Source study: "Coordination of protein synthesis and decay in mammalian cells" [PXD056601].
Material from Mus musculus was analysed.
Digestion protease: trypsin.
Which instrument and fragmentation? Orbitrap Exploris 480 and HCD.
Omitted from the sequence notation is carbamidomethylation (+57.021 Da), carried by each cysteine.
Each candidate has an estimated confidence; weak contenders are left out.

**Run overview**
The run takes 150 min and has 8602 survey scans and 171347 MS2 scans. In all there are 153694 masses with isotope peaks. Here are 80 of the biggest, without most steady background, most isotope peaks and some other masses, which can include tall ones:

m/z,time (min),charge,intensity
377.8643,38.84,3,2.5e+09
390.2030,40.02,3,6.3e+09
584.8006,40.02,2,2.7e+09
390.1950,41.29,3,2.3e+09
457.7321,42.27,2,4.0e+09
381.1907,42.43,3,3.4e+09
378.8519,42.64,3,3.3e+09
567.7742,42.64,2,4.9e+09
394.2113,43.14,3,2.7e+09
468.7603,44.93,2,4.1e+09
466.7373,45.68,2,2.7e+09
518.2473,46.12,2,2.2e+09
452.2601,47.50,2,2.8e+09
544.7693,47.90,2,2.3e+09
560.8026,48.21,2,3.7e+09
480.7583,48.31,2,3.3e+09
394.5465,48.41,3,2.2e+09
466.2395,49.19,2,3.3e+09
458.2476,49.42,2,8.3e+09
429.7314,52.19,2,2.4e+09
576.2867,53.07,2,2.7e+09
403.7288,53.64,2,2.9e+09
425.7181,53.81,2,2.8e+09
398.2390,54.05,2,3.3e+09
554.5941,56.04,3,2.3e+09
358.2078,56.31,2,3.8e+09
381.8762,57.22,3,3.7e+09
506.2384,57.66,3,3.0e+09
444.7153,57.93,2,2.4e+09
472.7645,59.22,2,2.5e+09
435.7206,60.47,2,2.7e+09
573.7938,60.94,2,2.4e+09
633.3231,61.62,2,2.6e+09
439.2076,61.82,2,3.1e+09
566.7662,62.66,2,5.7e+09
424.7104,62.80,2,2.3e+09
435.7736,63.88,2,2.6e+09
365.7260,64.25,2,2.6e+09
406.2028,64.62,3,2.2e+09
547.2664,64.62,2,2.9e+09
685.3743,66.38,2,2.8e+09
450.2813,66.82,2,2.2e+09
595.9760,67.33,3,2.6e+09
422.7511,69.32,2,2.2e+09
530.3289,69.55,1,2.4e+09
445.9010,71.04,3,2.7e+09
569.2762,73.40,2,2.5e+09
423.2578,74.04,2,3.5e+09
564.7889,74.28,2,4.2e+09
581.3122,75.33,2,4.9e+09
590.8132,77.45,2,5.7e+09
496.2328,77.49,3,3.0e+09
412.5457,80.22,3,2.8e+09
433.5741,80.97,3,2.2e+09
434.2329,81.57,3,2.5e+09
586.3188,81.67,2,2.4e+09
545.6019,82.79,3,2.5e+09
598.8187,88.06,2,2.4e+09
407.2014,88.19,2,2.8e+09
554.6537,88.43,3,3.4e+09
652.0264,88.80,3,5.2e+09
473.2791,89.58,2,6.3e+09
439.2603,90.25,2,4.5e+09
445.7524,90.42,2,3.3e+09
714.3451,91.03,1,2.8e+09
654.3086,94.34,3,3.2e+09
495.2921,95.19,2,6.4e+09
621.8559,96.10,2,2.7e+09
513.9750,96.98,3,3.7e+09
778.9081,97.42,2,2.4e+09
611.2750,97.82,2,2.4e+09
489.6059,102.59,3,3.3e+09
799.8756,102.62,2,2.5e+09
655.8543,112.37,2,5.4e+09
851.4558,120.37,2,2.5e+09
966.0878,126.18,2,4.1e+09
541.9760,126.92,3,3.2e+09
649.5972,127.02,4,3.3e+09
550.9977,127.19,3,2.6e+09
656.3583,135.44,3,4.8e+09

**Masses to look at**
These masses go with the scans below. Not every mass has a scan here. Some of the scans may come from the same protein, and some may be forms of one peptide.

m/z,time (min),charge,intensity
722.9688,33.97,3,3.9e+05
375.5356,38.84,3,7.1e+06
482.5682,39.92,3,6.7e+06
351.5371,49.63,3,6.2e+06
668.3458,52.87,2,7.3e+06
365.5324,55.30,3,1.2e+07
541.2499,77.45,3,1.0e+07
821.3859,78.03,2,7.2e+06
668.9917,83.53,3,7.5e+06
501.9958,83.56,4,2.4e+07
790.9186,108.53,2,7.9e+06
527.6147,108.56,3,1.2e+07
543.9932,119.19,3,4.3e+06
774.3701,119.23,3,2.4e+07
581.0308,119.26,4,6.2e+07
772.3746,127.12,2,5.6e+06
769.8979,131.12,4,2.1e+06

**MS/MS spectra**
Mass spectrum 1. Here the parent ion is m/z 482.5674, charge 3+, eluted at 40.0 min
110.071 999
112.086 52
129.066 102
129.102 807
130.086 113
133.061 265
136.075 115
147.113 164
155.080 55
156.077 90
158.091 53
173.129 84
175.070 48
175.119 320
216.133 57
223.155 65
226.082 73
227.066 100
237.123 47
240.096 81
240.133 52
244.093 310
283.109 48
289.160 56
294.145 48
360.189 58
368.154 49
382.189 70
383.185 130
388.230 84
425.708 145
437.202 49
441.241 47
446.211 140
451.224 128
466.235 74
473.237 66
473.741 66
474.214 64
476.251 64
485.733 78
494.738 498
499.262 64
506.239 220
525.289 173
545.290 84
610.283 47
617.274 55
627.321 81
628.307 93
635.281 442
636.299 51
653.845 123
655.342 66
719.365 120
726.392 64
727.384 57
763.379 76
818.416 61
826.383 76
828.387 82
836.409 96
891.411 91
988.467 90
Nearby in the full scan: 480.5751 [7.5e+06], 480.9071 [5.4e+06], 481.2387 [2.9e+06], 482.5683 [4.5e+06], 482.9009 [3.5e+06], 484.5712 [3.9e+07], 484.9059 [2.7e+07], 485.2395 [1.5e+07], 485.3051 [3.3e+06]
Fragment matches: y1 (175.12), y2 (289.16), y3 (388.23), y4 (525.29), y6 (719.37), y6²⁺ (360.19), y8 (891.41), y8²⁺ (446.21), y9 (988.47), y9²⁺ (494.74), b2 (244.09), b12²⁺ (636.30), y1-NH3 (158.09), y8-H2O²⁺ (437.20), y9-H2O²⁺ (485.73), b2-H2O (226.08), b2-NH3 (227.07), internal-PG (155.08), immonium H (110.07), immonium R-NH3 (112.09)
Assignment: DQLTPGDGHHVNR
Est. probability: 0.99

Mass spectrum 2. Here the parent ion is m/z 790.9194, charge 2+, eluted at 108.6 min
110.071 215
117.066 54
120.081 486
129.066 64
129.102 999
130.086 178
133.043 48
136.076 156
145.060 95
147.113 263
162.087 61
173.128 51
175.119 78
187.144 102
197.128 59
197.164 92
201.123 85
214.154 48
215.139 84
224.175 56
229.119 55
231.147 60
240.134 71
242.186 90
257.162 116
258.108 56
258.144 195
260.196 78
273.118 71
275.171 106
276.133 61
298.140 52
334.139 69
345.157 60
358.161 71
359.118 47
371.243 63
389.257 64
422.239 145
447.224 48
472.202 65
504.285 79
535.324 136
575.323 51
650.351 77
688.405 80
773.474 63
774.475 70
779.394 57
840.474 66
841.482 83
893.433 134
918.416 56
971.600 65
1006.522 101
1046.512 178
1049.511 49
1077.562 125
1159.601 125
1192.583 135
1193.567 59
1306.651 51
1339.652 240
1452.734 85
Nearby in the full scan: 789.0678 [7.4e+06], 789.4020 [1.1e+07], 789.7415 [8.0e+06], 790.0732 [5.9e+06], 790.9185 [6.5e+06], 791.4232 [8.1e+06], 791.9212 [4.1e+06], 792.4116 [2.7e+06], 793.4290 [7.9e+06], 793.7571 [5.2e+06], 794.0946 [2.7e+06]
Fragment matches: y1 (147.11), y2 (275.17), y3 (422.24), y4 (535.32), y5 (650.35), y6 (779.39), y7 (893.43), y7²⁺ (447.22), y8 (1006.52), y9 (1077.56), y10 (1192.58), y11 (1339.65), y12 (1452.73), b2 (242.19), b3 (389.26), b4 (504.29), b5 (575.32), b6 (688.41), b9 (1046.51), b10 (1159.60), b11 (1306.65), y1-H2O (129.10), y1-NH3 (130.09), y2-H2O (257.16), y2-NH3 (258.14), b2-H2O (224.18), b3-H2O (371.24), internal-DL-CO (201.12), internal-DL (229.12), internal-FQ (276.13), internal-FDA (334.14), internal-EDL (358.16), internal-NED (359.12), internal-LNED (472.20), immonium F (120.08)
Assignment: KLFDALNEDLFQK
Est. probability: 0.99

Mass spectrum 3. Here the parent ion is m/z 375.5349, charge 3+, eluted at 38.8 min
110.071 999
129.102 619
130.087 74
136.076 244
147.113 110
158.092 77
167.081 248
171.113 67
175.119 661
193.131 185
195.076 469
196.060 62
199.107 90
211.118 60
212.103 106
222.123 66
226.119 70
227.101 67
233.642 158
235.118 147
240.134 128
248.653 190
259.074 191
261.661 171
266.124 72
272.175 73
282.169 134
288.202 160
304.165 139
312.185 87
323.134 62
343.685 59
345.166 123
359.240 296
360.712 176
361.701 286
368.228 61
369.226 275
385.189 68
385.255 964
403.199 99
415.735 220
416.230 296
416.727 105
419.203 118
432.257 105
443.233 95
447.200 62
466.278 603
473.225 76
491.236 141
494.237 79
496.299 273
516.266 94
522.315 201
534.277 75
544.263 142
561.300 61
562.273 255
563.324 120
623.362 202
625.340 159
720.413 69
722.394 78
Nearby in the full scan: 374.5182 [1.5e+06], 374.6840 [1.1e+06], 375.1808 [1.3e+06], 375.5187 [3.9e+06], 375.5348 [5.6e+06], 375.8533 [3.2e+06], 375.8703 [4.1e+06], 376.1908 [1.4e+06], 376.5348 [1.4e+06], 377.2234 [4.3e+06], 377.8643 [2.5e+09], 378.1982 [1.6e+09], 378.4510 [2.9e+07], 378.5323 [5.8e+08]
Fragment matches: y1 (175.12), y2 (272.18), y3 (369.23), y4 (466.28), y4²⁺ (233.64), y5 (563.32), y5²⁺ (282.17), b2 (235.12), b5 (491.24), b6 (562.27), y1-NH3 (158.09), b3-H2O (345.17), b5-H2O (473.23), b6-H2O (544.26), a6 (534.28), internal-GAP (226.12), immonium H (110.07)
Assignment: HPQAGAPPPPR
Est. probability: 0.99

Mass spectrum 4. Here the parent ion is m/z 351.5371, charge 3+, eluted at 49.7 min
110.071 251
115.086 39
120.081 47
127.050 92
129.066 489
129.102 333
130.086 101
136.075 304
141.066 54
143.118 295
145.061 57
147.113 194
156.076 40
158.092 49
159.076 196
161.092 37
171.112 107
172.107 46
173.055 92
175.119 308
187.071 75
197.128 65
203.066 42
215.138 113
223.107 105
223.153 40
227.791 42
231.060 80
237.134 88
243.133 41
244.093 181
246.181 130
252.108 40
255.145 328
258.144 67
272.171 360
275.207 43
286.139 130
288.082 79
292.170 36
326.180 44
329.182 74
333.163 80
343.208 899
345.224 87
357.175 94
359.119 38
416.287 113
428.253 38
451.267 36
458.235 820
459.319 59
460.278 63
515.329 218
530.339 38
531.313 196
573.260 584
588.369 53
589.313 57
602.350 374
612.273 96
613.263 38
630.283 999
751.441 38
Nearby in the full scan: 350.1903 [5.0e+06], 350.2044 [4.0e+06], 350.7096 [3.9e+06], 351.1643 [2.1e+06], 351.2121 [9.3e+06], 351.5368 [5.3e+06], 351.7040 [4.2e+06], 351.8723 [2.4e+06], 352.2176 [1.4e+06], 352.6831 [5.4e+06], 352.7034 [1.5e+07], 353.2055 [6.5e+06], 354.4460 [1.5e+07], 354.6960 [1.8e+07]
Fragment matches: y1 (147.11), y2 (275.21), y5 (588.37), b2 (215.14), y1-H2O (129.10), y1-NH3 (130.09), b2-H2O (197.13), immonium Y (136.08)
Assignment: LTSYEALKK
Est. probability: 0.90
Likely co-fragmented peptide: VADGLVK (2+, m/z 351.21): b2 (171.11), y2 (246.18), b3 (286.14), y4 (416.29), y5 (531.31), y6 (602.35)

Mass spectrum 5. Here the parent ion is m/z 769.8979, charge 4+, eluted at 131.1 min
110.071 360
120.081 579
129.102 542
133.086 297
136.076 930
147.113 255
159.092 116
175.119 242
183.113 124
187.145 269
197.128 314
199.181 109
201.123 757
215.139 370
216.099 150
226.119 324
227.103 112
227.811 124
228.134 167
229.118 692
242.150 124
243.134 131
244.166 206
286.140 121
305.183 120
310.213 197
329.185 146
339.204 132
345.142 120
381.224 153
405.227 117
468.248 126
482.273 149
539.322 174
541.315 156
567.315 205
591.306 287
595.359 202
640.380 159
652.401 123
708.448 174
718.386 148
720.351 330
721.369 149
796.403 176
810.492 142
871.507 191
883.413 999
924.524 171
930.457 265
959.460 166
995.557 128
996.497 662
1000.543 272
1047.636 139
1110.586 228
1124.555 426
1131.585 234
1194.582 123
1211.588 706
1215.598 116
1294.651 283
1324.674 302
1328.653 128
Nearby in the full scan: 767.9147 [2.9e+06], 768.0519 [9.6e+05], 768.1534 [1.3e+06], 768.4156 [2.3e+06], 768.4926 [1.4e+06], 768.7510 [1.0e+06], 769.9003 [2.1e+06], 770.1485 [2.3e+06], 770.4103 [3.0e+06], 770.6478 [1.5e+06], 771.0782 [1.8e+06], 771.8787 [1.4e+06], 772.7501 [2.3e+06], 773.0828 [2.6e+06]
Fragment matches: y1 (147.11), y2 (244.17), y3 (381.22), y4 (482.27), y5 (595.36), y6 (708.45), y7 (871.51), y8 (1000.54), y9 (1131.59), y10 (1294.65), b2 (229.12), y1-H2O (129.10), a2 (201.12), immonium H (110.07), immonium Y (136.08)
Assignment: VEINDTCSVKPELALLYMEYLLTHPK
Est. probability: 0.90
Likely co-fragmented peptide: GVPQIEVTFDIDANGIVHVSAK (3+, m/z 770.41): y3 (305.18), y6 (640.38), y9 (924.52), y10 (995.56), y11 (1110.59)

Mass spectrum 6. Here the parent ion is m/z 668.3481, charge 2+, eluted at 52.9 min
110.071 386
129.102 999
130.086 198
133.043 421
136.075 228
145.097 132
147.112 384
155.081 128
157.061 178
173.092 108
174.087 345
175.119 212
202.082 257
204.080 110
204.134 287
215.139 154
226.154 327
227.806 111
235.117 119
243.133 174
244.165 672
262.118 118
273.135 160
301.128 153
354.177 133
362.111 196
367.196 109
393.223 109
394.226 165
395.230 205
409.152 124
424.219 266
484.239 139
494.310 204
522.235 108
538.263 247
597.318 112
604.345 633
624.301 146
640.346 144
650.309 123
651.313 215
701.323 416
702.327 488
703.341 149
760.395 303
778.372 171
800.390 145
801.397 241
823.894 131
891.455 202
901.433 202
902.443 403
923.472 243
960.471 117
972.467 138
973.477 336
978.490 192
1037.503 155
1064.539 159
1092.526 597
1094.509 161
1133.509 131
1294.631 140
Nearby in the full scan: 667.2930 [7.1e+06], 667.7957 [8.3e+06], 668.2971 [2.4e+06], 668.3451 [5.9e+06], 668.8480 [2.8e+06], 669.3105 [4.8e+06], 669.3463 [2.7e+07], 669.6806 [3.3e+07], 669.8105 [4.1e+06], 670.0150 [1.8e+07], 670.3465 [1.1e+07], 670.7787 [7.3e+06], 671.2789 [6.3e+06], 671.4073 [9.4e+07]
Fragment matches: y1 (147.11), y2 (244.17), b6 (778.37), b7 (891.46), b8 (978.49), b9 (1092.53), y1-H2O (129.10), y1-NH3 (130.09), y2-H2O (226.15), b8-H2O (960.47), a9 (1064.54), immonium Y (136.08)
Assignment: IREESYLSNPK
Est. probability: 0.98
Likely co-fragmented peptide: NSCATVYNGYGK (2+, m/z 667.29): b2 (202.08), y2 (204.13), b3 (362.11), y3 (367.20), y4 (424.22), y5 (538.26), y6 (701.32), y7 (800.39), y8 (901.43)

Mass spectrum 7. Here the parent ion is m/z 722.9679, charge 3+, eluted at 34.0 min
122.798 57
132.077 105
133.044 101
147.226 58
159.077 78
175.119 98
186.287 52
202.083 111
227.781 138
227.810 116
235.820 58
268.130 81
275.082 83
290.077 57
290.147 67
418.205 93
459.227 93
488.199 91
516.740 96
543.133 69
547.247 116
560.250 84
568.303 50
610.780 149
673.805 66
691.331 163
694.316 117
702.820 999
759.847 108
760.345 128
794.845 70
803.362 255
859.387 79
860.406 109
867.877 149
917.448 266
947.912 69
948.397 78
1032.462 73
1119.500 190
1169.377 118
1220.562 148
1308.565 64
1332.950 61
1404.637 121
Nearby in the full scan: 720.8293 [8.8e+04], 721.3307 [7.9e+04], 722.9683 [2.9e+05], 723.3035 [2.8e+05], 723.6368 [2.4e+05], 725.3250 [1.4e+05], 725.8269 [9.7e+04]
Fragment matches: y1 (175.12), y3 (418.21), y4 (547.25), y8 (917.45), y8²⁺ (459.23), y9 (1032.46), y9²⁺ (516.74), y10 (1119.50), y10²⁺ (560.25), y11 (1220.56), y11²⁺ (610.78), y13 (1404.64), y13²⁺ (702.82), y14²⁺ (759.85), y15²⁺ (803.36), y16²⁺ (867.88), y17²⁺ (947.91), b2 (159.08), y13-NH3²⁺ (694.32), y15-NH3²⁺ (794.85), internal-SN (202.08), internal-NC (275.08), internal-PSTSN[Deamidated] (488.20), immonium C(cam) (133.04), y14²⁺ isotope (760.35)
Assignment: ASNCESNPSTSN[Deamidated]GGQKENER
Est. probability: 0.99

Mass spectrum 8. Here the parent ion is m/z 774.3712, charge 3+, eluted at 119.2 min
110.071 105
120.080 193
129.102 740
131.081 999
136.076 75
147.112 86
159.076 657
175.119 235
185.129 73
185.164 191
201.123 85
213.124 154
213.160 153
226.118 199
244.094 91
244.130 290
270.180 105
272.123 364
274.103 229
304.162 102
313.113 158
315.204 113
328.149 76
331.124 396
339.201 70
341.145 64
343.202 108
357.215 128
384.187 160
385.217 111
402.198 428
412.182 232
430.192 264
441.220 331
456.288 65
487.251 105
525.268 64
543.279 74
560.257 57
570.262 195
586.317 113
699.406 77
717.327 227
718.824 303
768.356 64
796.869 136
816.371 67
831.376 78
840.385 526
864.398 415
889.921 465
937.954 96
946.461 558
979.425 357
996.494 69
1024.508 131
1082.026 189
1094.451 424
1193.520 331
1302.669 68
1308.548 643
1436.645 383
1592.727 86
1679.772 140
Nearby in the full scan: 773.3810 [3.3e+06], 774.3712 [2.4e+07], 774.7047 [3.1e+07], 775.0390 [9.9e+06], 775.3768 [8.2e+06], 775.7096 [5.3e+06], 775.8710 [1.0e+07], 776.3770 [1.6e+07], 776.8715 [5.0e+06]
Fragment matches: y1 (175.12), y2 (304.16), y3 (441.22), y4 (570.26), y5 (717.33), y6 (864.40), y7 (979.43), y8 (1094.45), y9 (1193.52), y10 (1308.55), y11 (1436.65), y11²⁺ (718.82), y12²⁺ (768.36), y13 (1592.73), y13²⁺ (796.87), y14 (1679.77), y14²⁺ (840.39), y15²⁺ (889.92), y16²⁺ (946.46), y18²⁺ (1024.51), y19²⁺ (1082.03), b2 (159.08), b3 (274.10), b4 (331.12), b5 (430.19), b6 (543.28), y14-H2O²⁺ (831.38), y16-NH3²⁺ (937.95), b4-H2O (313.11), b5-H2O (412.18), b6-H2O (525.27), a2 (131.08), a5 (402.20), internal-VI-CO (185.16), internal-VI (213.16), internal-ADG (244.09), internal-KD (244.13), internal-GVI (270.18), internal-DGV (272.12), internal-IVSG (357.22), immonium H (110.07), immonium F (120.08)
Assignment: SADGVIVSGVKDVDDFFEHER
Est. probability: 0.99

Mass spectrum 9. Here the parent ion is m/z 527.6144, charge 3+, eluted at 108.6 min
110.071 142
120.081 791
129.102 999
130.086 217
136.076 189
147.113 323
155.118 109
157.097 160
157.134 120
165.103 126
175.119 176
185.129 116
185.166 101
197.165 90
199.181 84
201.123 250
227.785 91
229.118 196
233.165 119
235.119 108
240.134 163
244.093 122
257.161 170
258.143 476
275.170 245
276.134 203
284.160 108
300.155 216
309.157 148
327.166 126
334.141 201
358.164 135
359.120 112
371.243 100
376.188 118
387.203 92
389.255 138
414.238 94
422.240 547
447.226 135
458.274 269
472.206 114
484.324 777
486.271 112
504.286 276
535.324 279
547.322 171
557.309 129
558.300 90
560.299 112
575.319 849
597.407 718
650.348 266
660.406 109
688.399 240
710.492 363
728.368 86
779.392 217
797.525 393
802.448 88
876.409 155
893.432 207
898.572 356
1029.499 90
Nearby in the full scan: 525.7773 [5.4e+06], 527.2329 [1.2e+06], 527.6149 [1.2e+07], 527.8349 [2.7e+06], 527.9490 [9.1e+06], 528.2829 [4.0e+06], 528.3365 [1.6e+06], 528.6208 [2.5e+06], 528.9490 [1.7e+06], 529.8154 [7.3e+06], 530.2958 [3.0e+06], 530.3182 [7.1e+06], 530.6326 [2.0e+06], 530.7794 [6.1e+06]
The same neutral mass as scan 2, at another charge and at about the same time. Shared peaks include that scan's y1, y2, y3, y4, y5, y6, y7 and y7²⁺.
Fragment matches: y1 (147.11), y2 (275.17), y3 (422.24), y4 (535.32), y5 (650.35), y6 (779.39), y7 (893.43), y7²⁺ (447.23), b3 (389.26), b4 (504.29), b5 (575.32), b6 (688.40), b7 (802.45), y1-H2O (129.10), y1-NH3 (130.09), y2-H2O (257.16), y2-NH3 (258.14), y7-NH3 (876.41), b3-H2O (371.24), b4-H2O (486.27), b5-H2O (557.31), b5-NH3 (558.30), b9-NH3 (1029.50), a5 (547.32), a6 (660.41), internal-AL-CO (157.13), internal-AL (185.13), internal-DL-CO (201.12), internal-DL (229.12), internal-NE (244.09), internal-FQ (276.13), internal-DAL (300.16), internal-FDA (334.14), internal-EDL (358.16), internal-NED (359.12), internal-LFD (376.19), internal-LNED (472.21), immonium F (120.08)
Assignment: KLFDALNEDLFQK
Est. probability: 0.99
Likely co-fragmented peptide: GVTSILPVLR (2+, m/z 527.83): b2 (157.10), y1 (175.12), y4 (484.32), y5 (597.41), y6 (710.49), y7 (797.53), y8 (898.57)

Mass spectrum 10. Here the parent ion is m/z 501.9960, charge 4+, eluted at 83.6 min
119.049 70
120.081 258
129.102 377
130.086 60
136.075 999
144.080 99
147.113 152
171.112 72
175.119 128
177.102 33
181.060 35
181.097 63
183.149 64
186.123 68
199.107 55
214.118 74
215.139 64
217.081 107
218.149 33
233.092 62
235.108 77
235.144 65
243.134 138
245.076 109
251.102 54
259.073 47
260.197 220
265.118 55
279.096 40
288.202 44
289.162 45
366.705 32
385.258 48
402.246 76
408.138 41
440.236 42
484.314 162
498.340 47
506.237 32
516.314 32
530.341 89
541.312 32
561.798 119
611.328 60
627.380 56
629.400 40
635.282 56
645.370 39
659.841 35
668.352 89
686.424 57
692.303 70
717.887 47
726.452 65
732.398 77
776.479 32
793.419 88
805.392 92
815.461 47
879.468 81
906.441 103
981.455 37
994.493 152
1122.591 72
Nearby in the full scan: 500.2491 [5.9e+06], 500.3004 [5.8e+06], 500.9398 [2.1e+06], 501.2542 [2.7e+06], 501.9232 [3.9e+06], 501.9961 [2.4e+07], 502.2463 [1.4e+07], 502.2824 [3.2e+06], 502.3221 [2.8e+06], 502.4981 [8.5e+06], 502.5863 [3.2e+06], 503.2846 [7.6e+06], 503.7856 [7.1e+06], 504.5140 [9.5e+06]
Fragment matches: y1 (175.12), y2 (289.16), y3 (402.25), y4 (530.34), y5 (645.37), y6 (732.40), y6²⁺ (366.71), y7 (879.47), y7²⁺ (440.24), y8 (994.49), y9 (1122.59), y9²⁺ (561.80), y10²⁺ (611.33), y11²⁺ (668.35), y12²⁺ (717.89), b2 (279.10), b3 (408.14), b8²⁺ (506.24), y11-NH3²⁺ (659.84), a2 (251.10), internal-VN-CO (186.12), internal-VN (214.12), internal-DE-CO (217.08), internal-FS (235.11), internal-DE (245.08), immonium F (120.08), immonium Y (136.08)
Assignment: YDEYVNVKDFSDKINR
Est. probability: 0.99

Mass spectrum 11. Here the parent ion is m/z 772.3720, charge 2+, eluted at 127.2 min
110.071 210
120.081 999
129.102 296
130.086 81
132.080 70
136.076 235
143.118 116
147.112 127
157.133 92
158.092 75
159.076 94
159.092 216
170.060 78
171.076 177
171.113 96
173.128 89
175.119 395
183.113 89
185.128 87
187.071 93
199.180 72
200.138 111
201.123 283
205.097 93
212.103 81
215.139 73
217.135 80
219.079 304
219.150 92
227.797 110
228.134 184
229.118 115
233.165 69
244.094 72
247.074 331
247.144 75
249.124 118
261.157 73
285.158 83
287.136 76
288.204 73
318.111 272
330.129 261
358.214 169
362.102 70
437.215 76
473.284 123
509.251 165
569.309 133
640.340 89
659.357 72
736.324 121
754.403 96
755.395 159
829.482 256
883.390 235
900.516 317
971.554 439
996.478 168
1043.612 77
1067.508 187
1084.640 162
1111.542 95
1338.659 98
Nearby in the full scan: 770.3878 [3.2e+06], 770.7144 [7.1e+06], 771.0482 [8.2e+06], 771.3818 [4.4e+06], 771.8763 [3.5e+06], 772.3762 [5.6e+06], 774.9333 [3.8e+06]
Fragment matches: y1 (175.12), y3 (437.22), y6 (736.32), y7 (883.39), y8 (996.48), y9 (1067.51), y1-NH3 (158.09), a2 (249.12), immonium F (120.08)
Assignment: EFSLAIFSPDFDR
Est. probability: 0.99

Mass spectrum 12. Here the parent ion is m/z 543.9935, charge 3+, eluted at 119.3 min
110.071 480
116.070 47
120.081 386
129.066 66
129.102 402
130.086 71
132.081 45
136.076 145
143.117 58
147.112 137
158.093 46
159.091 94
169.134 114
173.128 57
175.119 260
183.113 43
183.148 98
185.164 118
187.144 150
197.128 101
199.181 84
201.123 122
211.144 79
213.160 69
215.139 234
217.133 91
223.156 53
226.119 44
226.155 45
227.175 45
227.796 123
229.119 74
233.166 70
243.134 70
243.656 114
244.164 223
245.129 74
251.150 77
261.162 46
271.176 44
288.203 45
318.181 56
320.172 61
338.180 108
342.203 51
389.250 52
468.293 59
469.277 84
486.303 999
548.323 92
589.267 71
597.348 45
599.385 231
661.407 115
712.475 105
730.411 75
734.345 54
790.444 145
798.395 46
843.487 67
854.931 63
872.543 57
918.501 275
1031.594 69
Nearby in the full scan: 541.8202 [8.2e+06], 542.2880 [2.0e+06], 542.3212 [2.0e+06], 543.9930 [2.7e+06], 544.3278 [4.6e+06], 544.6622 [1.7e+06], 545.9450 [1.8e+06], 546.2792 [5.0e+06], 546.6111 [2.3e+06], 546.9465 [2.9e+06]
Fragment matches: y1 (175.12), y2 (288.20), y3 (389.25), y4 (486.30), y4²⁺ (243.66), y5 (599.39), y6 (712.48), b2 (201.12), b3 (338.18), b5 (548.32), b6 (661.41), b7 (790.44), b8 (918.50), b9 (1031.59), y1-NH3 (158.09), y2-NH3 (271.18), y4-H2O (468.29), y4-NH3 (469.28), b2-H2O (183.11), b3-H2O (320.17), a2 (173.13), internal-PL-CO (183.15), internal-TL-CO (187.14), internal-TL-H2O (197.13), internal-LL-CO (199.18), internal-PL (211.14), internal-TL (215.14), internal-LL (227.18), internal-LE (243.13), immonium H (110.07)
Assignment: LSHPLLEQLLPTLR
Est. probability: 0.99

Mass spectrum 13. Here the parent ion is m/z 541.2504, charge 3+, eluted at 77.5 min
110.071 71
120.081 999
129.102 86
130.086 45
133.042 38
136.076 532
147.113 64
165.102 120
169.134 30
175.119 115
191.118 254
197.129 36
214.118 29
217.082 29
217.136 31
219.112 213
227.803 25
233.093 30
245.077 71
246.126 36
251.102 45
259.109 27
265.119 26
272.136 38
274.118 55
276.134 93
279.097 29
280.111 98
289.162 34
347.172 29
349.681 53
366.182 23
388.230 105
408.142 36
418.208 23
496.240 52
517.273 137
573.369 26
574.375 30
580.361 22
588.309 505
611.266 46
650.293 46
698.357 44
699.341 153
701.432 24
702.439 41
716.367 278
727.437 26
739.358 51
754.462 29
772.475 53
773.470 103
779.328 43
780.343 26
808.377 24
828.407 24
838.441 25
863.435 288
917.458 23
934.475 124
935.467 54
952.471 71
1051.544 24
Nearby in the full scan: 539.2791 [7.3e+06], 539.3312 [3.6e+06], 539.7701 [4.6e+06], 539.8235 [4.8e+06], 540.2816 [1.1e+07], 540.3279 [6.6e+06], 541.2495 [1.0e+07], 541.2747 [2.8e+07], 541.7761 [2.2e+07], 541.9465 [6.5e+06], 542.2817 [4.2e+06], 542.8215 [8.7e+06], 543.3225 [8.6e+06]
Compared with scan 10, the neutral mass is about 383.23 Da lighter. The peaks in common include that scan's b2 and b3. Moved by the same mass: that scan's y4 to 147.11 (y1 here), y7 to 496.24 (y4 here), y8 to 611.27 (y5 here), y9 to 739.36 (y6 here).
Fragment matches: y1 (147.11), y4 (496.24), y5 (611.27), y6 (739.36), y7 (838.44), y8 (952.47), y9 (1051.54), b2 (279.10), b3 (408.14), y1-H2O (129.10), y1-NH3 (130.09), y9-H2O²⁺ (517.27), a2 (251.10), immonium F (120.08), immonium Y (136.08)
Assignment: YDEYVNVKDFSDK
Est. probability: 0.99
Likely co-fragmented peptide: FAFQAEVNR (2+, m/z 541.27): y1 (175.12), b2 (219.11), y2 (289.16), b3 (366.18), y3 (388.23), y5 (588.31), y6 (716.37), y7 (863.44), y8 (934.48)

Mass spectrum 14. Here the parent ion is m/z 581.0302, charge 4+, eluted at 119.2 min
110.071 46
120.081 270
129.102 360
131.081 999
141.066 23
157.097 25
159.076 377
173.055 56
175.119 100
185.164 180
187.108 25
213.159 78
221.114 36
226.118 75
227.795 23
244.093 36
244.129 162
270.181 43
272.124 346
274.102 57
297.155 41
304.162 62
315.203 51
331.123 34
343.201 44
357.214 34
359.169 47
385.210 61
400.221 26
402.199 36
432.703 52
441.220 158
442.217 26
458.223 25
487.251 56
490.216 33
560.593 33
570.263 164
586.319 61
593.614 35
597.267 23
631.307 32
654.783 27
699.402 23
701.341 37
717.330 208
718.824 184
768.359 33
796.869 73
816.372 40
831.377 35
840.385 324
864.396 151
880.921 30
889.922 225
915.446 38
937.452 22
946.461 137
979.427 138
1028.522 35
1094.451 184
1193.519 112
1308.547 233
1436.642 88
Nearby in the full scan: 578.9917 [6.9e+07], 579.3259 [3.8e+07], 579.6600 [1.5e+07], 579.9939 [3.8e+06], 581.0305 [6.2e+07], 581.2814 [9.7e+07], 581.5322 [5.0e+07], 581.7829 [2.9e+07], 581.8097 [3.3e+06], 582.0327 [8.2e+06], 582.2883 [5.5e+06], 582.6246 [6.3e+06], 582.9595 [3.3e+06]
The same neutral mass as scan 8, at another charge and at about the same time. Shared peaks include that scan's y10, y11, y11²⁺, y12²⁺, y13²⁺, y14²⁺, y15²⁺ and y16²⁺.
Fragment matches: y1 (175.12), y2 (304.16), y3 (441.22), y3²⁺ (221.11), y4 (570.26), y5 (717.33), y5²⁺ (359.17), y6 (864.40), y6²⁺ (432.70), y7 (979.43), y7²⁺ (490.22), y8 (1094.45), y9 (1193.52), y9²⁺ (597.27), y10 (1308.55), y10²⁺ (654.78), y11 (1436.64), y11²⁺ (718.82), y12²⁺ (768.36), y13²⁺ (796.87), y14²⁺ (840.39), y14³⁺ (560.59), y15²⁺ (889.92), y15³⁺ (593.61), y16²⁺ (946.46), y16³⁺ (631.31), b2 (159.08), b3 (274.10), b4 (331.12), y14-H2O²⁺ (831.38), y15-H2O²⁺ (880.92), y16-H2O²⁺ (937.45), b2-H2O (141.07), a2 (131.08), internal-GV-CO (129.10), internal-GV (157.10), internal-DG (173.06), internal-VI-CO (185.16), internal-VS (187.11), internal-VI (213.16), internal-ADG (244.09), internal-KD (244.13), internal-GVI (270.18), internal-DGV (272.12), internal-IVSG (357.21), internal-DGVI (385.21), internal-GVKD (400.22), internal-KDVD (458.22), immonium H (110.07), immonium F (120.08)
Assignment: SADGVIVSGVKDVDDFFEHER
Est. probability: 0.99

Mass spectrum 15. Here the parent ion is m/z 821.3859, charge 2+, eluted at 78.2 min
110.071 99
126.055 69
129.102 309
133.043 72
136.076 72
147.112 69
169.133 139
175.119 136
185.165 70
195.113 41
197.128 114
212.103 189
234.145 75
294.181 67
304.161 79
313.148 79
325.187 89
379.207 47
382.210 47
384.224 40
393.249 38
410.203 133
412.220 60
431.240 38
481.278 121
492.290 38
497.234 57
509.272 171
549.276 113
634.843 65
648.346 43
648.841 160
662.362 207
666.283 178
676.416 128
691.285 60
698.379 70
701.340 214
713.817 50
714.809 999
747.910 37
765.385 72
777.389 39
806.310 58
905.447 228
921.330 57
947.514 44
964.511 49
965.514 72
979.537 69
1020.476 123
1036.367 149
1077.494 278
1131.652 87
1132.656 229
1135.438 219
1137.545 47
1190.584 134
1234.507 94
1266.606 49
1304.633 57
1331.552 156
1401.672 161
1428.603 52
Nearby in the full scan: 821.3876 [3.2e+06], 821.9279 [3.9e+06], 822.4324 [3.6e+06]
Fragment matches: none
Assignment: no reliable match

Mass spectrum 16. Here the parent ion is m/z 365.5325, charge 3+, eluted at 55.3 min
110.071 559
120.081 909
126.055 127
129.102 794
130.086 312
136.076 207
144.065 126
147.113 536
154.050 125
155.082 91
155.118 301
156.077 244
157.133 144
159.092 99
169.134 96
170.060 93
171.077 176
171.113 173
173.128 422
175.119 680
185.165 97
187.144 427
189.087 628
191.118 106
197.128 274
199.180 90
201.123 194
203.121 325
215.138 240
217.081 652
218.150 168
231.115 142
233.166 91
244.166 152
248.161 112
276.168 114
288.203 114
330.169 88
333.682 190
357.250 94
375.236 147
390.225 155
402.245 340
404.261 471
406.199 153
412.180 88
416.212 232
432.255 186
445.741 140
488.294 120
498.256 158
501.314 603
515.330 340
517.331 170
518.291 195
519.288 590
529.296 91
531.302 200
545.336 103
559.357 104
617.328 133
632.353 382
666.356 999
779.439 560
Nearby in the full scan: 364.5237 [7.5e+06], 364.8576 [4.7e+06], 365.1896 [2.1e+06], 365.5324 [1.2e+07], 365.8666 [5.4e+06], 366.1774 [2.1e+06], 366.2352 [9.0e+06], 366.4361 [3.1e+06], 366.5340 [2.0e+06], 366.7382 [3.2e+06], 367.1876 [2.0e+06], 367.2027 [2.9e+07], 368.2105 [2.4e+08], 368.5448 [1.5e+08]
Fragment matches: y1 (175.12), y2 (276.17), y3 (404.26), y4 (519.29), y5 (666.36), y5²⁺ (333.68), y6 (779.44), y6²⁺ (390.23), y8²⁺ (498.26), y7-H2O²⁺ (445.74), immonium F (120.08)
Assignment: VSELFDKTR
Est. probability: 0.99

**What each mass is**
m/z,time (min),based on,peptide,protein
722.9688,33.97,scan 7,ASNCESNPSTSN[Deamidated]GGQKENER,Mitochondrial protein C2orf69 homolog (Q9D9H8)
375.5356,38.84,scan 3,HPQAGAPPPPR,Vps37b
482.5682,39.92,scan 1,DQLTPGDGHHVNR,Hspa13
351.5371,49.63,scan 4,LTSYEALKK,Haus6
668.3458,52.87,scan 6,IREESYLSNPK,Haus6
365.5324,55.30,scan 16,VSELFDKTR,Snx6
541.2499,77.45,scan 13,YDEYVNVKDFSDK,Pdcd6ip
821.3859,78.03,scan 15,not assigned,-
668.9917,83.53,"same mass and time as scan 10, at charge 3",YDEYVNVKDFSDKINR,Pdcd6ip
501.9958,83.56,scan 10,YDEYVNVKDFSDKINR,Pdcd6ip
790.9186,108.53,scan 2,KLFDALNEDLFQK,Hspa13
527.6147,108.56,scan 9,KLFDALNEDLFQK,Hspa13
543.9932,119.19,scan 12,LSHPLLEQLLPTLR,Ncapg2
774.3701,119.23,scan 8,SADGVIVSGVKDVDDFFEHER,Snx6
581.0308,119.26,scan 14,SADGVIVSGVKDVDDFFEHER,Snx6
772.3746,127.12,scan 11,EFSLAIFSPDFDR,Haus6
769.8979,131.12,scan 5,VEINDTCSVKPELALLYMEYLLTHPK,Ncapg2

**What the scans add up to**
- Scans 1, 2 and 9: 2 peptides of Heat shock 70 kDa protein 13 (Hspa13, Q8BM72). These scans cover residues 331-343 and 368-380 of its 471 residues.
- Scans 4, 6 and 11: 3 peptides of HAUS augmin-like complex, subunit 6 (Haus6, Q6NV99). These scans cover residues 631-643, 816-824 and 829-839 of its 933 residues.
- Scans 5 and 12: 2 peptides of Condensin-2 complex subunit G2 (Ncapg2, Q6DFV1). These scans cover residues 451-464 and 742-767 of its 1138 residues.
- Scans 8, 14 and 16: 2 peptides of Sorting nexin-6 (Snx6, Q6P8X1). These scans cover residues 194-214 and 270-278 of its 406 residues.
- Scans 10 and 13: 2 peptides of Programmed cell death 6-interacting protein (Pdcd6ip, Q9WU78). These scans cover residues 291-306 of its 869 residues.